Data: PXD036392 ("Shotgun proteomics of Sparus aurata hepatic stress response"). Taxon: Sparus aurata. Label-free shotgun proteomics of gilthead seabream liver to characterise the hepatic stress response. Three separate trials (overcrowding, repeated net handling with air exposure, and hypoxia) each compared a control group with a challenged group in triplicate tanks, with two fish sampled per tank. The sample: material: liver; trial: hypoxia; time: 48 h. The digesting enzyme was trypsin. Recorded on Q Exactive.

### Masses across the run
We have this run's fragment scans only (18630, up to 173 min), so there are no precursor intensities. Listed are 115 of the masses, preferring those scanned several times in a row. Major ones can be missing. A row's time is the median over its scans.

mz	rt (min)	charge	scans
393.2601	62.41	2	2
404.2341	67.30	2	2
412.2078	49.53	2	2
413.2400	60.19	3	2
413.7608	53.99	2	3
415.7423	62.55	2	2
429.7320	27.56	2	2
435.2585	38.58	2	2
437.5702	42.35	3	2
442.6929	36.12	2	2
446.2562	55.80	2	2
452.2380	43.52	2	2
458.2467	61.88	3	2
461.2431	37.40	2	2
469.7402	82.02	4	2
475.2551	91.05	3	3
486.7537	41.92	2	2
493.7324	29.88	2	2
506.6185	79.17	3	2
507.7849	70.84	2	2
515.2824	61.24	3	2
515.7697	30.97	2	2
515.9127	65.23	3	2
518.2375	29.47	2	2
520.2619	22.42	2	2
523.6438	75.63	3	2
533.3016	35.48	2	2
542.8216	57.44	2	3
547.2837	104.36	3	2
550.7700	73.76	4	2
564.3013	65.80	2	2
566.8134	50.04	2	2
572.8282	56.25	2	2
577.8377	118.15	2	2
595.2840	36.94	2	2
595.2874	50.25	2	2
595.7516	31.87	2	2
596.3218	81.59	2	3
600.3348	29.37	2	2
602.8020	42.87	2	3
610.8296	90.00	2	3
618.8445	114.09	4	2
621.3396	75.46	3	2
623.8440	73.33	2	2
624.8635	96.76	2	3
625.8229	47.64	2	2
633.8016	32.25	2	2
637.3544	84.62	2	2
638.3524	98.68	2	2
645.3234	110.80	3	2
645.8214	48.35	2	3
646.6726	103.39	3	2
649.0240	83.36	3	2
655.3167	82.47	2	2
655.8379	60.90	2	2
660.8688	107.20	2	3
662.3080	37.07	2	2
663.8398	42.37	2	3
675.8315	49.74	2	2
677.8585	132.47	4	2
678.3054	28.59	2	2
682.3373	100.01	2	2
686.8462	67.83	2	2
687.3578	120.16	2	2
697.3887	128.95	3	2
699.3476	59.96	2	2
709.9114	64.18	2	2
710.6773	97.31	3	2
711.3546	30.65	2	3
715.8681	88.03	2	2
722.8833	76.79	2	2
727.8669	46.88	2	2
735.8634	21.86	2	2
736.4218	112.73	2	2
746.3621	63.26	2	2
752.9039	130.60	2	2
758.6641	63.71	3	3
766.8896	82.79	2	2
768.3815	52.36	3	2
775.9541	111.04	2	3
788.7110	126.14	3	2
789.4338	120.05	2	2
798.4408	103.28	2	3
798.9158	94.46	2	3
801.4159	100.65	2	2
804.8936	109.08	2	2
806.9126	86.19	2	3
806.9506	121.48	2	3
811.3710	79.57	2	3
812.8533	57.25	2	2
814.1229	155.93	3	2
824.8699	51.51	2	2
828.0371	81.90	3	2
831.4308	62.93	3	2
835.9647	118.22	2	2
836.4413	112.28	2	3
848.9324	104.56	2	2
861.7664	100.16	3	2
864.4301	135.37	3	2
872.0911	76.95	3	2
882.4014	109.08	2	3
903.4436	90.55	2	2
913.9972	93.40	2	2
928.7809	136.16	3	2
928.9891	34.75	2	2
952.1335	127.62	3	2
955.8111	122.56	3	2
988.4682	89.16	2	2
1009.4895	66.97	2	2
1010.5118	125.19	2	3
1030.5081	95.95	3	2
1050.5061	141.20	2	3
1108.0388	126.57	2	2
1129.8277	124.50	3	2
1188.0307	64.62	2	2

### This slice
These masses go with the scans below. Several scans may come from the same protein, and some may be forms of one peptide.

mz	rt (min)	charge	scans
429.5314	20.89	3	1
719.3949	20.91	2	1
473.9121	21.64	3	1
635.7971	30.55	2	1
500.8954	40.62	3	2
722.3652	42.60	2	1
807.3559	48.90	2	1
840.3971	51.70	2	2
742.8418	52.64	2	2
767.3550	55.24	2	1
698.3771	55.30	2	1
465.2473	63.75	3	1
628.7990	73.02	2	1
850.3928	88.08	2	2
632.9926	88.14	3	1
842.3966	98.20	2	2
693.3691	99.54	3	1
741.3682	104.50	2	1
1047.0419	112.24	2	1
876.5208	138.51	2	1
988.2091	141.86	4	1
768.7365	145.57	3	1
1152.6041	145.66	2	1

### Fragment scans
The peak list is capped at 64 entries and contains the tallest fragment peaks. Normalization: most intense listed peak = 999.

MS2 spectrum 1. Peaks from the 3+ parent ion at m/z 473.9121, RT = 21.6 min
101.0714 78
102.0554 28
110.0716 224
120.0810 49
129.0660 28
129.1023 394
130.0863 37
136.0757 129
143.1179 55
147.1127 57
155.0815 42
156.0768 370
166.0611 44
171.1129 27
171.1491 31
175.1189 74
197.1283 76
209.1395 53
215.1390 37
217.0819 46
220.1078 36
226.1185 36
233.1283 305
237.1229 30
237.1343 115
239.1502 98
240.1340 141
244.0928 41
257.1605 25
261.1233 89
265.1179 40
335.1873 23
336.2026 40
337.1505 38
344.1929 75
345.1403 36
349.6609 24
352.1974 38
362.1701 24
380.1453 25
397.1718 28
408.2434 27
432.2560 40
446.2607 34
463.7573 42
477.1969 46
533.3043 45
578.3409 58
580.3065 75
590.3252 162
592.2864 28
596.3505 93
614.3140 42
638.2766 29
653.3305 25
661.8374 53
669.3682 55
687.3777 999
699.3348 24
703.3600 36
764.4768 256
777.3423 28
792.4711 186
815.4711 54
Candidates:
* PYTDQKPGTSGLR, almost certain, 99%
Protein: Phosphoglucomutase 1 (efcab7, A0A671W698)
Peak labels: 101.0714 imm. Q, 136.0757 imm. Y, 143.1179 internal-GL-28, 155.0815 internal-PG, 171.1129 internal-GL, 175.1189 y1, 217.0819 internal-TD, 233.1283 a2, 237.1229 internal-YT-28, 244.0928 internal-DQ, 257.1605 internal-QK, 261.1233 b2, 265.1179 internal-YT, 335.1873 y7-18^2+, 344.1929 y7^2+, 345.1403 internal-TDQ, 362.1701 b3, 380.1453 internal-YTD, 408.2434 y8^2+, 432.2560 y4, 463.7573 y9-17^2+, 477.1969 b4, 533.3043 y5, 580.3065 y11^2+, 590.3252 y6, 653.3305 y12-17^2+, 661.8374 y12^2+, 669.3682 y7-18, 687.3777 y7, 815.4711 y8

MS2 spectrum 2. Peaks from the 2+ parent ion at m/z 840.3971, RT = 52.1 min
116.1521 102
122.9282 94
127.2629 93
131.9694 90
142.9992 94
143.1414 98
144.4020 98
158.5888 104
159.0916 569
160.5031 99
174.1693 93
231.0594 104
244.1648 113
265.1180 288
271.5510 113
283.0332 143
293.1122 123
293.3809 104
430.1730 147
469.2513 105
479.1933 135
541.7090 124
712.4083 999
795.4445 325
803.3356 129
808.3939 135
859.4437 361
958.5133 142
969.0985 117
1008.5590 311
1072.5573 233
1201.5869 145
Candidates:
* EYWENVM[+15.9949]PASGRPK, almost certain, 99%
Protein: Betaine homocysteine methyltransferase (BHMT, Q1KMD2)
Peak labels: 159.0916 imm. W, 244.1648 y2, 265.1180 a2, 293.1122 b2, 430.1730 internal-WEN, 469.2513 internal-PASGR, 479.1933 b3, 712.4083 y7, 795.4445 y8-64, 803.3356 b6-18, 808.3939 parent-64^2+, 859.4437 y8, 958.5133 y9, 1008.5590 y10-64, 1072.5573 y10, 1201.5869 y11

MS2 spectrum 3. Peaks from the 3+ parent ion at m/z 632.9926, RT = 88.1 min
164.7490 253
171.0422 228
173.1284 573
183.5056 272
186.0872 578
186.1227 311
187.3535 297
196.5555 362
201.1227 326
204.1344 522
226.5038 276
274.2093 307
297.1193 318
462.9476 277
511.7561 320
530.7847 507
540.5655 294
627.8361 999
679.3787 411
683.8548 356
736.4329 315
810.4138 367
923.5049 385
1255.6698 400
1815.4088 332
Candidates:
* VTQGQEPPHLMSLFQGK, highly likely, 90%
Protein: Scinderin like b (scinlb, A0A671XSL8)
Peak labels: 173.1284 a2, 186.0872 internal-QG, 186.1227 y2-18, 201.1227 b2, 204.1344 y2, 530.7847 y9^2+, 627.8361 y11^2+, 679.3787 y6, 810.4138 y7, 923.5049 y8

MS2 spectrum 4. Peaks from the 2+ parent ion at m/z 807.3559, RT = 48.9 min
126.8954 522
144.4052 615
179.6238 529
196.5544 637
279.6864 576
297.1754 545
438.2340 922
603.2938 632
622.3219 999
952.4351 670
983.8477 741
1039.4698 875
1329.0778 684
Candidates:
* AASMDVSSENPSFGSK, highly likely, 90%
Protein: Si:dkeyp-104h9.5 (KIAA2013, A0A671WVG8)
Peak labels: 438.2340 y4, 622.3219 y6, 952.4351 y9, 1039.4698 y10

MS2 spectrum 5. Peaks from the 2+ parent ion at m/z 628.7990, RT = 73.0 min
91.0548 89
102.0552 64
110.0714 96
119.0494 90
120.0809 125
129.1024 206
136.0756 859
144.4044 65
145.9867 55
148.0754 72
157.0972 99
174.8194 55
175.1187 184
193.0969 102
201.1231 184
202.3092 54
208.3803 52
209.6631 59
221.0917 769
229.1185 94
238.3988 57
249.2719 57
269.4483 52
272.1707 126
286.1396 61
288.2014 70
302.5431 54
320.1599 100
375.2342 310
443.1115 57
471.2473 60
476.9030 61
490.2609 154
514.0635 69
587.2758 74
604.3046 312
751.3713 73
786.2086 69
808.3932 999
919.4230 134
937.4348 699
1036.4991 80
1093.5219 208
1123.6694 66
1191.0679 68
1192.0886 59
Candidates:
* YGVEGFNDSLR, almost certain, 99%
Protein: Dehydrogenase/reductase 9 (DHRS9, A0A671UUN0)
Peak labels: 102.0552 imm. E, 120.0809 imm. F, 129.1024 internal-GV-28, 136.0756 imm. Y, 157.0972 internal-GV, 175.1187 y1, 193.0969 a2, 201.1231 internal-SL, 221.0917 b2, 229.1185 internal-VE, 286.1396 internal-GVE, 288.2014 y2, 320.1599 b3, 375.2342 y3, 490.2609 y4, 587.2758 y5-17, 604.3046 y5, 751.3713 y6, 808.3932 y7, 919.4230 y8-18, 937.4348 y8, 1036.4991 y9, 1093.5219 y10

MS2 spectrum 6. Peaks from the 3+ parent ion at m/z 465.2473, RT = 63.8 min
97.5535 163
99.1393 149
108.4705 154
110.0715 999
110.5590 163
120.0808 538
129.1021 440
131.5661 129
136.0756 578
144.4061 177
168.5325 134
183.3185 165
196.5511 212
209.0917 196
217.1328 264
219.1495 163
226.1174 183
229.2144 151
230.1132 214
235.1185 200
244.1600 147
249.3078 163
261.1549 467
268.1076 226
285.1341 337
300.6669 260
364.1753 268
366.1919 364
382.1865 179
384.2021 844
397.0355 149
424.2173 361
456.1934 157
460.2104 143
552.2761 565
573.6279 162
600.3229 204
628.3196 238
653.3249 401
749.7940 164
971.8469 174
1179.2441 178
Candidates:
* VFHPFITGAYNK, almost certain, 99%
Protein: Vigilin (HDLBP, A0A671VJ82)
Peak labels: 110.0715 imm. H, 120.0808 imm. F, 129.1021 y1-18, 136.0756 imm. Y, 219.1495 a2, 230.1132 internal-TGA, 235.1185 internal-HP, 261.1549 y2, 285.1341 internal-FH, 366.1919 b3-18, 382.1865 internal-FHP, 384.2021 b3, 424.2173 y3, 552.2761 y5, 628.3196 b5, 653.3249 y6

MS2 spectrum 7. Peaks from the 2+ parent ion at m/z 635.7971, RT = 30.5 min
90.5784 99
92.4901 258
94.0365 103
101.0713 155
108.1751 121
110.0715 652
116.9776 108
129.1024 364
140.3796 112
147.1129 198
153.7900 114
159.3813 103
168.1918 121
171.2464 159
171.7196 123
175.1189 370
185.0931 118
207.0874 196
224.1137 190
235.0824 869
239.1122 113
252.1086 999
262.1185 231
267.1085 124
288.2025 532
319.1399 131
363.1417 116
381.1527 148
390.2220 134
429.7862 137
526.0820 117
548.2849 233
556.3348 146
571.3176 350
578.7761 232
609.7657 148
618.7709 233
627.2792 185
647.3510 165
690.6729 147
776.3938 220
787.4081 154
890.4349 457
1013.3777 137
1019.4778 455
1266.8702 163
Candidates:
* NHENEVMELR, almost certain, 99%
Protein: Keratin 18a, tandem duplicate 1 (LOC115585319, A0A671U6B7) (or a close relative)
Peak labels: 110.0715 imm. H, 175.1189 y1, 224.1137 a2, 235.0824 b2-17, 239.1122 internal-HE-28, 252.1086 b2, 267.1085 internal-HE, 288.2025 y2, 363.1417 b3-18, 381.1527 b3, 548.2849 y4, 578.7761 y9^2+, 627.2792 parent-17^2+, 647.3510 y5, 776.3938 y6, 890.4349 y7, 1019.4778 y8

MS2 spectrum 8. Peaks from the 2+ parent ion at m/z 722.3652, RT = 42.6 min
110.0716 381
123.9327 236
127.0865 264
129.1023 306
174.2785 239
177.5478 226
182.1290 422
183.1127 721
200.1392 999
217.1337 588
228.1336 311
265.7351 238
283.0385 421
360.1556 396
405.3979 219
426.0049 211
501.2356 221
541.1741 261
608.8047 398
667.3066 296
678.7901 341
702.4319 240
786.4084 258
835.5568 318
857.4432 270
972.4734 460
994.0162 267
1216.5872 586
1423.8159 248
Candidates:
* QVPFDASTLHSNK, highly likely, 90%
Protein: Scinderin like b (scinlb, A0A671XSL8)
Peak labels: 110.0716 imm. H, 129.1023 y1-18, 200.1392 a2, 228.1336 b2, 360.1556 internal-PFD, 608.8047 y11^2+, 786.4084 y7, 857.4432 y8, 972.4734 y9, 1216.5872 y11

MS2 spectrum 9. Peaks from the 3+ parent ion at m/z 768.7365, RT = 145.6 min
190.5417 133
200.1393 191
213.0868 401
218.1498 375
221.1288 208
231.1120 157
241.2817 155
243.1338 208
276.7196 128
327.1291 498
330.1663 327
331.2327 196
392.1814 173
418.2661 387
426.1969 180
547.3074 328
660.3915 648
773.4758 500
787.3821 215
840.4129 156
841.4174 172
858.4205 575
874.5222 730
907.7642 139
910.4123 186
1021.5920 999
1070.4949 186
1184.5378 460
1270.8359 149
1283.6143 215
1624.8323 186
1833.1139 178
Candidates:
* AKLEETDAPDNVFTILESLAK, almost certain, 99%
Protein: Ependymin-like 1 (LOC115570712, A0A671VR30)
Peak labels: 200.1393 b2, 213.0868 internal-PD, 218.1498 y2, 243.1338 internal-LE, 327.1291 internal-PDN, 330.1663 internal-LES, 331.2327 y3, 418.2661 y4, 426.1969 internal-PDNV, 547.3074 y5, 660.3915 y6, 773.4758 y7, 787.3821 b7, 840.4129 b8-18, 858.4205 b8, 874.5222 y8, 1021.5920 y9, 1070.4949 b10, 1184.5378 b11, 1283.6143 b12

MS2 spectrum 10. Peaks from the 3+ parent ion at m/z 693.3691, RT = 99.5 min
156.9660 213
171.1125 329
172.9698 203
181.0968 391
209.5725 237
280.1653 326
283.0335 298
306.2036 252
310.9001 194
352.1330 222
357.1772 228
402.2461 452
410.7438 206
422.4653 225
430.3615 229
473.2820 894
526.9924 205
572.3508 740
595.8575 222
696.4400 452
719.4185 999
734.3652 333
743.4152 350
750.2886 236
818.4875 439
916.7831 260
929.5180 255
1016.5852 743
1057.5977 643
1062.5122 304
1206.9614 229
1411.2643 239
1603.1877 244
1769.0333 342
Candidates:
* IKAEYEGDGVPTVFVAVAGR, highly likely, 90%
Protein: PurE domain-containing protein (PAICS, A0A671TYT7)
Peak labels: 171.1125 internal-VA, 402.2461 y4, 473.2820 y5, 572.3508 y6, 719.4185 y7, 734.3652 b6, 818.4875 y8, 1016.5852 y10, 1062.5122 b10

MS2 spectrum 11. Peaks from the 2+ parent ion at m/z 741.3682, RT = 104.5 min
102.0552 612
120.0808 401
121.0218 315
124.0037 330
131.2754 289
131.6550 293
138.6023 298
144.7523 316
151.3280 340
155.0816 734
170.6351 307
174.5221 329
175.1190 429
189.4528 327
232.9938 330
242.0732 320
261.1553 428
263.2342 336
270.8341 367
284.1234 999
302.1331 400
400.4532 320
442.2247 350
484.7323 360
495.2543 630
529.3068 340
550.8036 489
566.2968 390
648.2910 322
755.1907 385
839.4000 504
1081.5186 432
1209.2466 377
Candidates:
* ATEVELSWASFNK, almost certain, 99%
Protein: Scinderin like b (scinlb, A0A671XSL8)
Peak labels: 102.0552 imm. E, 120.0808 imm. F, 155.0816 b2-18, 261.1553 y2, 284.1234 b3-18, 302.1331 b3, 495.2543 y4, 566.2968 y5, 839.4000 y7, 1081.5186 y9

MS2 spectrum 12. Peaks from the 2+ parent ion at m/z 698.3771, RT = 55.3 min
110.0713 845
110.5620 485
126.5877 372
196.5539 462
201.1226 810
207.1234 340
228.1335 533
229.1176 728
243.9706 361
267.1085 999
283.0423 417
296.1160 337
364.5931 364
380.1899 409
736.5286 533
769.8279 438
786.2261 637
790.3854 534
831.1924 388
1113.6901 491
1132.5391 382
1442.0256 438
Candidates:
* HEILLISAEQDK, highly likely, 90%
Protein: Vigilin (HDLBP, A0A671VJ82)
Peak labels: 110.0713 imm. H, 267.1085 b2, 380.1899 b3, 790.3854 y7

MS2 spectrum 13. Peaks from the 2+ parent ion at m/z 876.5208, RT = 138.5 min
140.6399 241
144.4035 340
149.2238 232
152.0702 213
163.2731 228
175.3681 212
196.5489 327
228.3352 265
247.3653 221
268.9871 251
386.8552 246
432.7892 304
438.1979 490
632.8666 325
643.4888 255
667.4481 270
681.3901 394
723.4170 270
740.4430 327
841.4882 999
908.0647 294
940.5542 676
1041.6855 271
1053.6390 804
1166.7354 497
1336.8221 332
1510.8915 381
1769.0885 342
Candidates:
* QLSSGLLLVTGPLALNR, highly likely, 90%
Protein: Large ribosomal subunit protein eL6 (RPL6, A0A671YLF6)
Peak labels: 681.3901 b7-18, 723.4170 y7-17, 740.4430 y7, 841.4882 y8, 940.5542 y9, 1053.6390 y10, 1336.8221 y13, 1510.8915 y15

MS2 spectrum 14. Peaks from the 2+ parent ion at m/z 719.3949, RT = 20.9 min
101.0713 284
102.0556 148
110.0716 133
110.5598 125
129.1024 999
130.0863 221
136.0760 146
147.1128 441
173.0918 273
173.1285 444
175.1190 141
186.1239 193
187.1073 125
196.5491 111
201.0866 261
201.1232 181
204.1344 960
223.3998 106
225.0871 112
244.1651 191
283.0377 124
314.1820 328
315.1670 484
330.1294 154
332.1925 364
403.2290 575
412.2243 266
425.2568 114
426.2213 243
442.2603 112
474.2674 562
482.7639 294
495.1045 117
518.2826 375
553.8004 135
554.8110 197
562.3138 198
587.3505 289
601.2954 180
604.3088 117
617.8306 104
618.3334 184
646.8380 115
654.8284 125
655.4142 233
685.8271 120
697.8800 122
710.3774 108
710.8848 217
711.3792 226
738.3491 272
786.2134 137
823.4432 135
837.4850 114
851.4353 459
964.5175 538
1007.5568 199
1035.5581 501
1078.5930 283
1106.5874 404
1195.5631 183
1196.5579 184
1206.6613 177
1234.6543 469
Candidates:
* TVEDRHILAAQGK, almost certain, 99%
Protein: Glycine amidinotransferase (GATM, A0A671XX23)
Peak labels: 101.0713 imm. Q, 102.0556 imm. E, 110.0716 imm. H, 129.1024 y1-18, 130.0863 y1-17, 147.1128 y1, 173.1285 a2, 186.1239 y2-18, 187.1073 y2-17, 201.1232 b2, 204.1344 y2, 314.1820 y3-18, 315.1670 y3-17, 332.1925 y3, 403.2290 y4, 426.2213 b7^2+, 474.2674 y5, 482.7639 b8^2+, 518.2826 b9^2+, 553.8004 b10^2+, 554.8110 y10^2+, 587.3505 y6, 601.2954 b5, 617.8306 b11^2+, 710.8848 parent-17^2+, 738.3491 b6, 823.4432 a7, 851.4353 b7, 964.5175 b8, 1007.5568 a9, 1035.5581 b9, 1078.5930 a10, 1106.5874 b10, 1206.6613 a11, 1234.6543 b11

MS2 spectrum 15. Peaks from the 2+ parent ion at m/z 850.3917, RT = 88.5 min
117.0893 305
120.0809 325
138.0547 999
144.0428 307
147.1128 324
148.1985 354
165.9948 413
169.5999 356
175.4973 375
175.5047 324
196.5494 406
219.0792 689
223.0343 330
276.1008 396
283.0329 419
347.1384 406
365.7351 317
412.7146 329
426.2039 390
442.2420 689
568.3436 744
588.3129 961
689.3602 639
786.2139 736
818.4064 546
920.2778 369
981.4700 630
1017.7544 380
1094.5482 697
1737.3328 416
Candidates:
* AM[+15.9949]QMQLYETPTGWK, almost certain, 99%
Protein: Phosphoglucomutase 1 (efcab7, A0A671W698)
Peak labels: 147.1128 y1, 219.0792 b2, 347.1384 b3, 588.3129 y5, 689.3602 y6, 818.4064 y7, 981.4700 y8, 1094.5482 y9

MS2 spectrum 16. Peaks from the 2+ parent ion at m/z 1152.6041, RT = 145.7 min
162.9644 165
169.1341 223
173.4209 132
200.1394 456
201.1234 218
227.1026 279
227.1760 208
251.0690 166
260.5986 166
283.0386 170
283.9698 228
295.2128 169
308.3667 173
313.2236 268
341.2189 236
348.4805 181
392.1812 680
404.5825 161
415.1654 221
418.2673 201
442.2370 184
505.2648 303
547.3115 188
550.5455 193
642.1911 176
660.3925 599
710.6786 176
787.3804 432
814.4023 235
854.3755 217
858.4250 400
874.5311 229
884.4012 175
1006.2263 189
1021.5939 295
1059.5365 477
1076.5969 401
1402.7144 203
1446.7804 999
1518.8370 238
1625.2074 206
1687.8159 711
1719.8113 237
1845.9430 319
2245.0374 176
The same neutral mass as scan 9, at another charge and at about the same time. Shared peaks include scan 9's b2, b7, b8, y4, y5, y6, y8 and y9.
Candidates:
* AKLEETDAPDNVFTILESLAK, highly likely, 90%
Protein: Ependymin-like 1 (LOC115570712, A0A671VR30)
Peak labels: 200.1394 b2, 201.1234 y2-17, 295.2128 b3-18, 313.2236 b3, 418.2673 y4, 547.3115 y5, 660.3925 y6, 787.3804 b7, 814.4023 b15-17^2+, 858.4250 b8, 874.5311 y8, 1021.5939 y9, 1446.7804 y13, 1845.9430 y17-17

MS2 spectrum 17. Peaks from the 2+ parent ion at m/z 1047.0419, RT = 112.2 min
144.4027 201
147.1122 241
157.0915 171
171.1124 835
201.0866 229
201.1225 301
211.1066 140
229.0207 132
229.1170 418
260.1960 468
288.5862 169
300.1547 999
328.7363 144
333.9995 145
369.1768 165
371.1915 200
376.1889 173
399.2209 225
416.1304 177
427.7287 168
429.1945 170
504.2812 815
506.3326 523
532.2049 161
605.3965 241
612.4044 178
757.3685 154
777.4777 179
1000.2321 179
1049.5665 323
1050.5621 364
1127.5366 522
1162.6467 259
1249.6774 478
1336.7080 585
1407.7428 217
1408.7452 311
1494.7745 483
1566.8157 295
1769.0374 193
Candidates:
* AVEVEASASSLNTNDVFVLK, almost certain, 99%
Protein: Scinderin like b (scinlb, A0A671XSL8)
Peak labels: 147.1122 y1, 171.1124 b2, 201.0866 internal-EA, 201.1225 internal-SL, 211.1066 internal-VE-18, 229.1170 internal-VE, 260.1960 y2, 300.1547 b3, 399.2209 b4, 429.1945 internal-EVEA, 506.3326 y4, 605.3965 y5, 757.3685 b8, 1049.5665 y9, 1050.5621 y9 iso1, 1162.6467 y10, 1249.6774 y11, 1336.7080 y12, 1407.7428 y13, 1408.7452 y13 iso1, 1494.7745 y14

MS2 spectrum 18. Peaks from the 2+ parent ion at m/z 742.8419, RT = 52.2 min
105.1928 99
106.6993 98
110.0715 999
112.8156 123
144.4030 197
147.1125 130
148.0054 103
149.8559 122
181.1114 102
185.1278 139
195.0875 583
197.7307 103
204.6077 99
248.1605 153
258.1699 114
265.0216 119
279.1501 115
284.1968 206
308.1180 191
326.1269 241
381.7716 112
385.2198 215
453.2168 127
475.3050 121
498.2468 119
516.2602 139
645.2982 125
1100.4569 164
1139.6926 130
Candidates:
* HGMWGSALEMHTK, almost certain, 99%
Protein: Betaine homocysteine methyltransferase (BHMT, Q1KMD2)
Peak labels: 110.0715 imm. H, 147.1125 y1, 185.1278 internal-AL, 195.0875 b2, 248.1605 y2, 308.1180 b3-18, 326.1269 b3, 385.2198 y3, 498.2468 y4-18, 516.2602 y4, 645.2982 y5, 1100.4569 b10

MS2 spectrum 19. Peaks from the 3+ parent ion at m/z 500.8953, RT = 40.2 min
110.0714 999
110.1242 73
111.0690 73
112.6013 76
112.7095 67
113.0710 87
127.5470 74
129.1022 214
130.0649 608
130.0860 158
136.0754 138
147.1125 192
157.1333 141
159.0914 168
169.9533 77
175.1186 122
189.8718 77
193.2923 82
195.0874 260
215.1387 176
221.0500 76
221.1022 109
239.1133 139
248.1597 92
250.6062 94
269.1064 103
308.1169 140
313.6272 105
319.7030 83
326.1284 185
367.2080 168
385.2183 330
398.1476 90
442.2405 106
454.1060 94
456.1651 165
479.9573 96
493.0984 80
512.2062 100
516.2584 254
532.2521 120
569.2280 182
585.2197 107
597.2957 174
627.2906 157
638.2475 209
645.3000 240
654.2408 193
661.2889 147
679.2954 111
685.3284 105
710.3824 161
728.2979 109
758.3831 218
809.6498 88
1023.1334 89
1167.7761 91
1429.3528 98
Candidates:
* HGMWGSALEM[+15.9949]HTK, about even, 40%
* HGM[+15.9949]WGSALEMHTK, less likely, 35%
* HGMW[+15.9949]GSALEMHTK, less likely, 20%
Protein: Betaine homocysteine methyltransferase (BHMT, Q1KMD2)
Peak labels (best match): 110.0714 imm. H, 129.1022 y1-18, 130.0860 y1-17, 147.1125 y1, 159.0914 imm. W, 195.0874 b2, 248.1597 y2, 308.1169 b3-18, 326.1284 b3, 367.2080 y3-18, 385.2183 y3, 512.2062 b4, 532.2521 y4, 569.2280 b5, 597.2957 y5-64, 638.2475 b6-18, 710.3824 y6-64

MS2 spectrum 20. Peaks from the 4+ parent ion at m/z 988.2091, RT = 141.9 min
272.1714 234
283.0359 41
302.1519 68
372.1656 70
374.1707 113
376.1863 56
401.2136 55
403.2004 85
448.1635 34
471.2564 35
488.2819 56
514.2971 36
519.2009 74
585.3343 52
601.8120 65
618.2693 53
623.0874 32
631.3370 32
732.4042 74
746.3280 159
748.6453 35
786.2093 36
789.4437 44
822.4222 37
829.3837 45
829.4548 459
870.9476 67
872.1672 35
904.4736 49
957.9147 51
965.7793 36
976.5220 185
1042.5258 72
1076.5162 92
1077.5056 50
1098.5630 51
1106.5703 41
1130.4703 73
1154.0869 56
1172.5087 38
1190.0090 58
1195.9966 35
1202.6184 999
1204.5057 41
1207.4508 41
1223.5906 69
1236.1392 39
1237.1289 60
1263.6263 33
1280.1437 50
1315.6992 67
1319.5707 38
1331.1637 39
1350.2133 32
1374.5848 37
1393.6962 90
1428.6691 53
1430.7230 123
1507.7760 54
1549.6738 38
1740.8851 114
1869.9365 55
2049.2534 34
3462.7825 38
Candidates:
* AHYM[+15.9949]VQPLAYHTPDC[+57.0215]NC[+57.0215]QGFIDLPEFPFALEPR, almost certain, 99%
Protein: Betaine homocysteine methyltransferase (BHMT, Q1KMD2)
Peak labels: 272.1714 y2, 372.1656 b3, 374.1707 internal-PEF, 376.1863 internal-FID, 401.2136 y3, 448.1635 internal-HYM[+15.9949], 514.2971 y4, 519.2009 b4, 585.3343 y5, 601.8120 y10^2+, 618.2693 b5, 732.4042 y6, 746.3280 b6, 829.4548 y7, 957.9147 b16^2+, 976.5220 y8, 1130.4703 b19^2+, 1202.6184 y10, 1263.6263 b11-64, 1315.6992 y11, 1428.6691 b12, 1430.7230 y12

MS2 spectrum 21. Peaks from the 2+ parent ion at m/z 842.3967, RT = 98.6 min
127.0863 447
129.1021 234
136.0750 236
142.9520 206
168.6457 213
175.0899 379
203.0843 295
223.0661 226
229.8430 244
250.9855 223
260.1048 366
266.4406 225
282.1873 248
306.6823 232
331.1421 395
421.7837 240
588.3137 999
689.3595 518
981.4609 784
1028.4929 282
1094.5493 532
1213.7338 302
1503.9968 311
Relative to scan 15, the neutral mass is about 15.99 Da lighter. Shared peaks include that scan's y5, y6, y8 and y9. Moved by the same mass: scan 15's b2 to 203.0843, b3 to 331.1421.
Candidates:
* AMQMQLYETPTGWK, highly likely, 90%
Protein: Phosphoglucomutase 1 (efcab7, A0A671W698)
Peak labels: 129.1021 y1-18, 136.0750 imm. Y, 175.0899 a2, 203.0843 b2, 260.1048 internal-MQ, 331.1421 b3, 588.3137 y5, 689.3595 y6, 981.4609 y8, 1094.5493 y9

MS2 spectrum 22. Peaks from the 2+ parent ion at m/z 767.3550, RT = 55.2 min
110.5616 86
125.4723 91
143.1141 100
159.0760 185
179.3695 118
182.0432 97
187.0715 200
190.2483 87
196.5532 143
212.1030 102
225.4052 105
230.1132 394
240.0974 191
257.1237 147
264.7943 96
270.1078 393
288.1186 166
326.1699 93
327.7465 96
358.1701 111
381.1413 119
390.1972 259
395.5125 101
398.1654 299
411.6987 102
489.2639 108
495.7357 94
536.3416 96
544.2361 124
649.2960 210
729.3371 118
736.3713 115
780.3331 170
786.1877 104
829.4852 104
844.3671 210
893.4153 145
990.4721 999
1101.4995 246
Candidates:
* DATQQPLMC[+57.0215]VQDK, almost certain, 99%
Protein: a variant or close relative of Carboxylesterase type B domain-containing protein (A0A671U713)
Peak labels: 159.0760 a2, 187.0715 b2, 212.1030 internal-TQ-18, 230.1132 internal-TQ, 257.1237 internal-QQ, 270.1078 b3-18, 288.1186 b3, 358.1701 internal-TQQ, 390.1972 y3, 398.1654 b4-18, 489.2639 y4, 495.7357 y8^2+, 544.2361 b5, 649.2960 y5, 729.3371 internal-PLMC[+57.0215]VQ, 736.3713 b7-18, 780.3331 y6, 893.4153 y7, 990.4721 y8, 1101.4995 y9-17

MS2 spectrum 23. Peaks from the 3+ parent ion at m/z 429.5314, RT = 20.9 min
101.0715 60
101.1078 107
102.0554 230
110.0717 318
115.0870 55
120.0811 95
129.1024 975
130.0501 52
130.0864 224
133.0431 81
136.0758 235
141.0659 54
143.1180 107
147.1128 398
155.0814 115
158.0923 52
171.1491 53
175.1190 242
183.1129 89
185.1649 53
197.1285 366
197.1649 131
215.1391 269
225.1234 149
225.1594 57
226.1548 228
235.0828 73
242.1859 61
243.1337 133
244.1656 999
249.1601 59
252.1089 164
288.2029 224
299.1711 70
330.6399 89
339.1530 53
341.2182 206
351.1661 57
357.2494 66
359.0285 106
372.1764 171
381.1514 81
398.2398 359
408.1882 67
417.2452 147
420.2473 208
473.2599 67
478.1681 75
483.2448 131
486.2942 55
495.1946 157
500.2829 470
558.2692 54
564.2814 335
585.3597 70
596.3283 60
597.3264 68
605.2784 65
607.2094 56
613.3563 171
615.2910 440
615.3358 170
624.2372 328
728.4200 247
Against scan 7, the neutral mass is about 15.99 Da heavier. Recurring here: scan 7's b2, b3, y1 and y2. Shifted by that mass: that scan's y4 to 564.2814.
Candidates:
* NHENEVM[+15.9949]ELR, almost certain, 99%
Protein: Keratin 18a, tandem duplicate 1 (LOC115585319, A0A671U6B7) (or a close relative)
Peak labels: 102.0554 imm. E, 110.0717 imm. H, 158.0923 y1-17, 175.1190 y1, 235.0828 b2-17, 252.1089 b2, 288.2029 y2, 381.1514 b3, 417.2452 y3, 478.1681 b4-17, 495.1946 b4, 500.2829 y4-64, 564.2814 y4, 607.2094 b5-17, 624.2372 b5

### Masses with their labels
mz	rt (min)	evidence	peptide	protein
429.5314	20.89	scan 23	NHENEVM[+15.9949]ELR	Keratin 18a, tandem duplicate 1 (A0A671U6B7) (or a close relative)
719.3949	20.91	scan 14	TVEDRHILAAQGK	GATM
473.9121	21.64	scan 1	PYTDQKPGTSGLR	efcab7
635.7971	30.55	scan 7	NHENEVMELR	Keratin 18a, tandem duplicate 1 (A0A671U6B7) (or a close relative)
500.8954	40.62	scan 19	HGMWGSALEM[+15.9949]HTK (site uncertain)	BHMT
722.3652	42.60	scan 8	QVPFDASTLHSNK	scinlb
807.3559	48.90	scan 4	AASMDVSSENPSFGSK	Si:dkeyp-104h9.5 (A0A671WVG8)
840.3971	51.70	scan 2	EYWENVM[+15.9949]PASGRPK	BHMT
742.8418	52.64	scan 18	HGMWGSALEMHTK	BHMT
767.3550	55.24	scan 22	DATQQPLMC[+57.0215]VQDK	a variant or close relative of Carboxylesterase type B domain-containing protein (A0A671U713)
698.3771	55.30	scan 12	HEILLISAEQDK	HDLBP
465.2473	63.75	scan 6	VFHPFITGAYNK	HDLBP
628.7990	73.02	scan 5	YGVEGFNDSLR	DHRS9
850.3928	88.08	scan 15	AM[+15.9949]QMQLYETPTGWK	efcab7
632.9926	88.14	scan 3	VTQGQEPPHLMSLFQGK	scinlb
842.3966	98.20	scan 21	AMQMQLYETPTGWK	efcab7
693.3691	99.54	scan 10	IKAEYEGDGVPTVFVAVAGR	PAICS
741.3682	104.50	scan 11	ATEVELSWASFNK	scinlb
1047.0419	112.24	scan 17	AVEVEASASSLNTNDVFVLK	scinlb
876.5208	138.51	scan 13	QLSSGLLLVTGPLALNR	RPL6
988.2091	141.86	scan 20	AHYM[+15.9949]VQPLAYHTPDC[+57.0215]NC[+57.0215]QGFIDLPEFPFALEPR	BHMT
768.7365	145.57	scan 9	AKLEETDAPDNVFTILESLAK	Ependymin-like 1 (A0A671VR30)
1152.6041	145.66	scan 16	AKLEETDAPDNVFTILESLAK	Ependymin-like 1 (A0A671VR30)

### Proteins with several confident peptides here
- Scans 1, 15 and 21: 2 peptides of Phosphoglucomutase 1 (efcab7, A0A671W698). These scans cover residues 71-83 and 406-419 of its 621 residues.
- Scans 2, 18, 19 and 20: 3 peptides of Betaine homocysteine methyltransferase (BHMT, Q1KMD2). These scans cover residues 235-267, 321-333 and 343-356 of its 401 residues.
- Scans 3, 8, 11 and 17: 4 peptides of Scinderin like b (scinlb, A0A671XSL8). These scans cover residues 171-183, 390-402, 497-513 and 549-568 of its 747 residues.
- Scans 6 and 12: 2 peptides of Vigilin (HDLBP, A0A671VJ82). These scans cover residues 214-225 and 236-247 of its 1274 residues.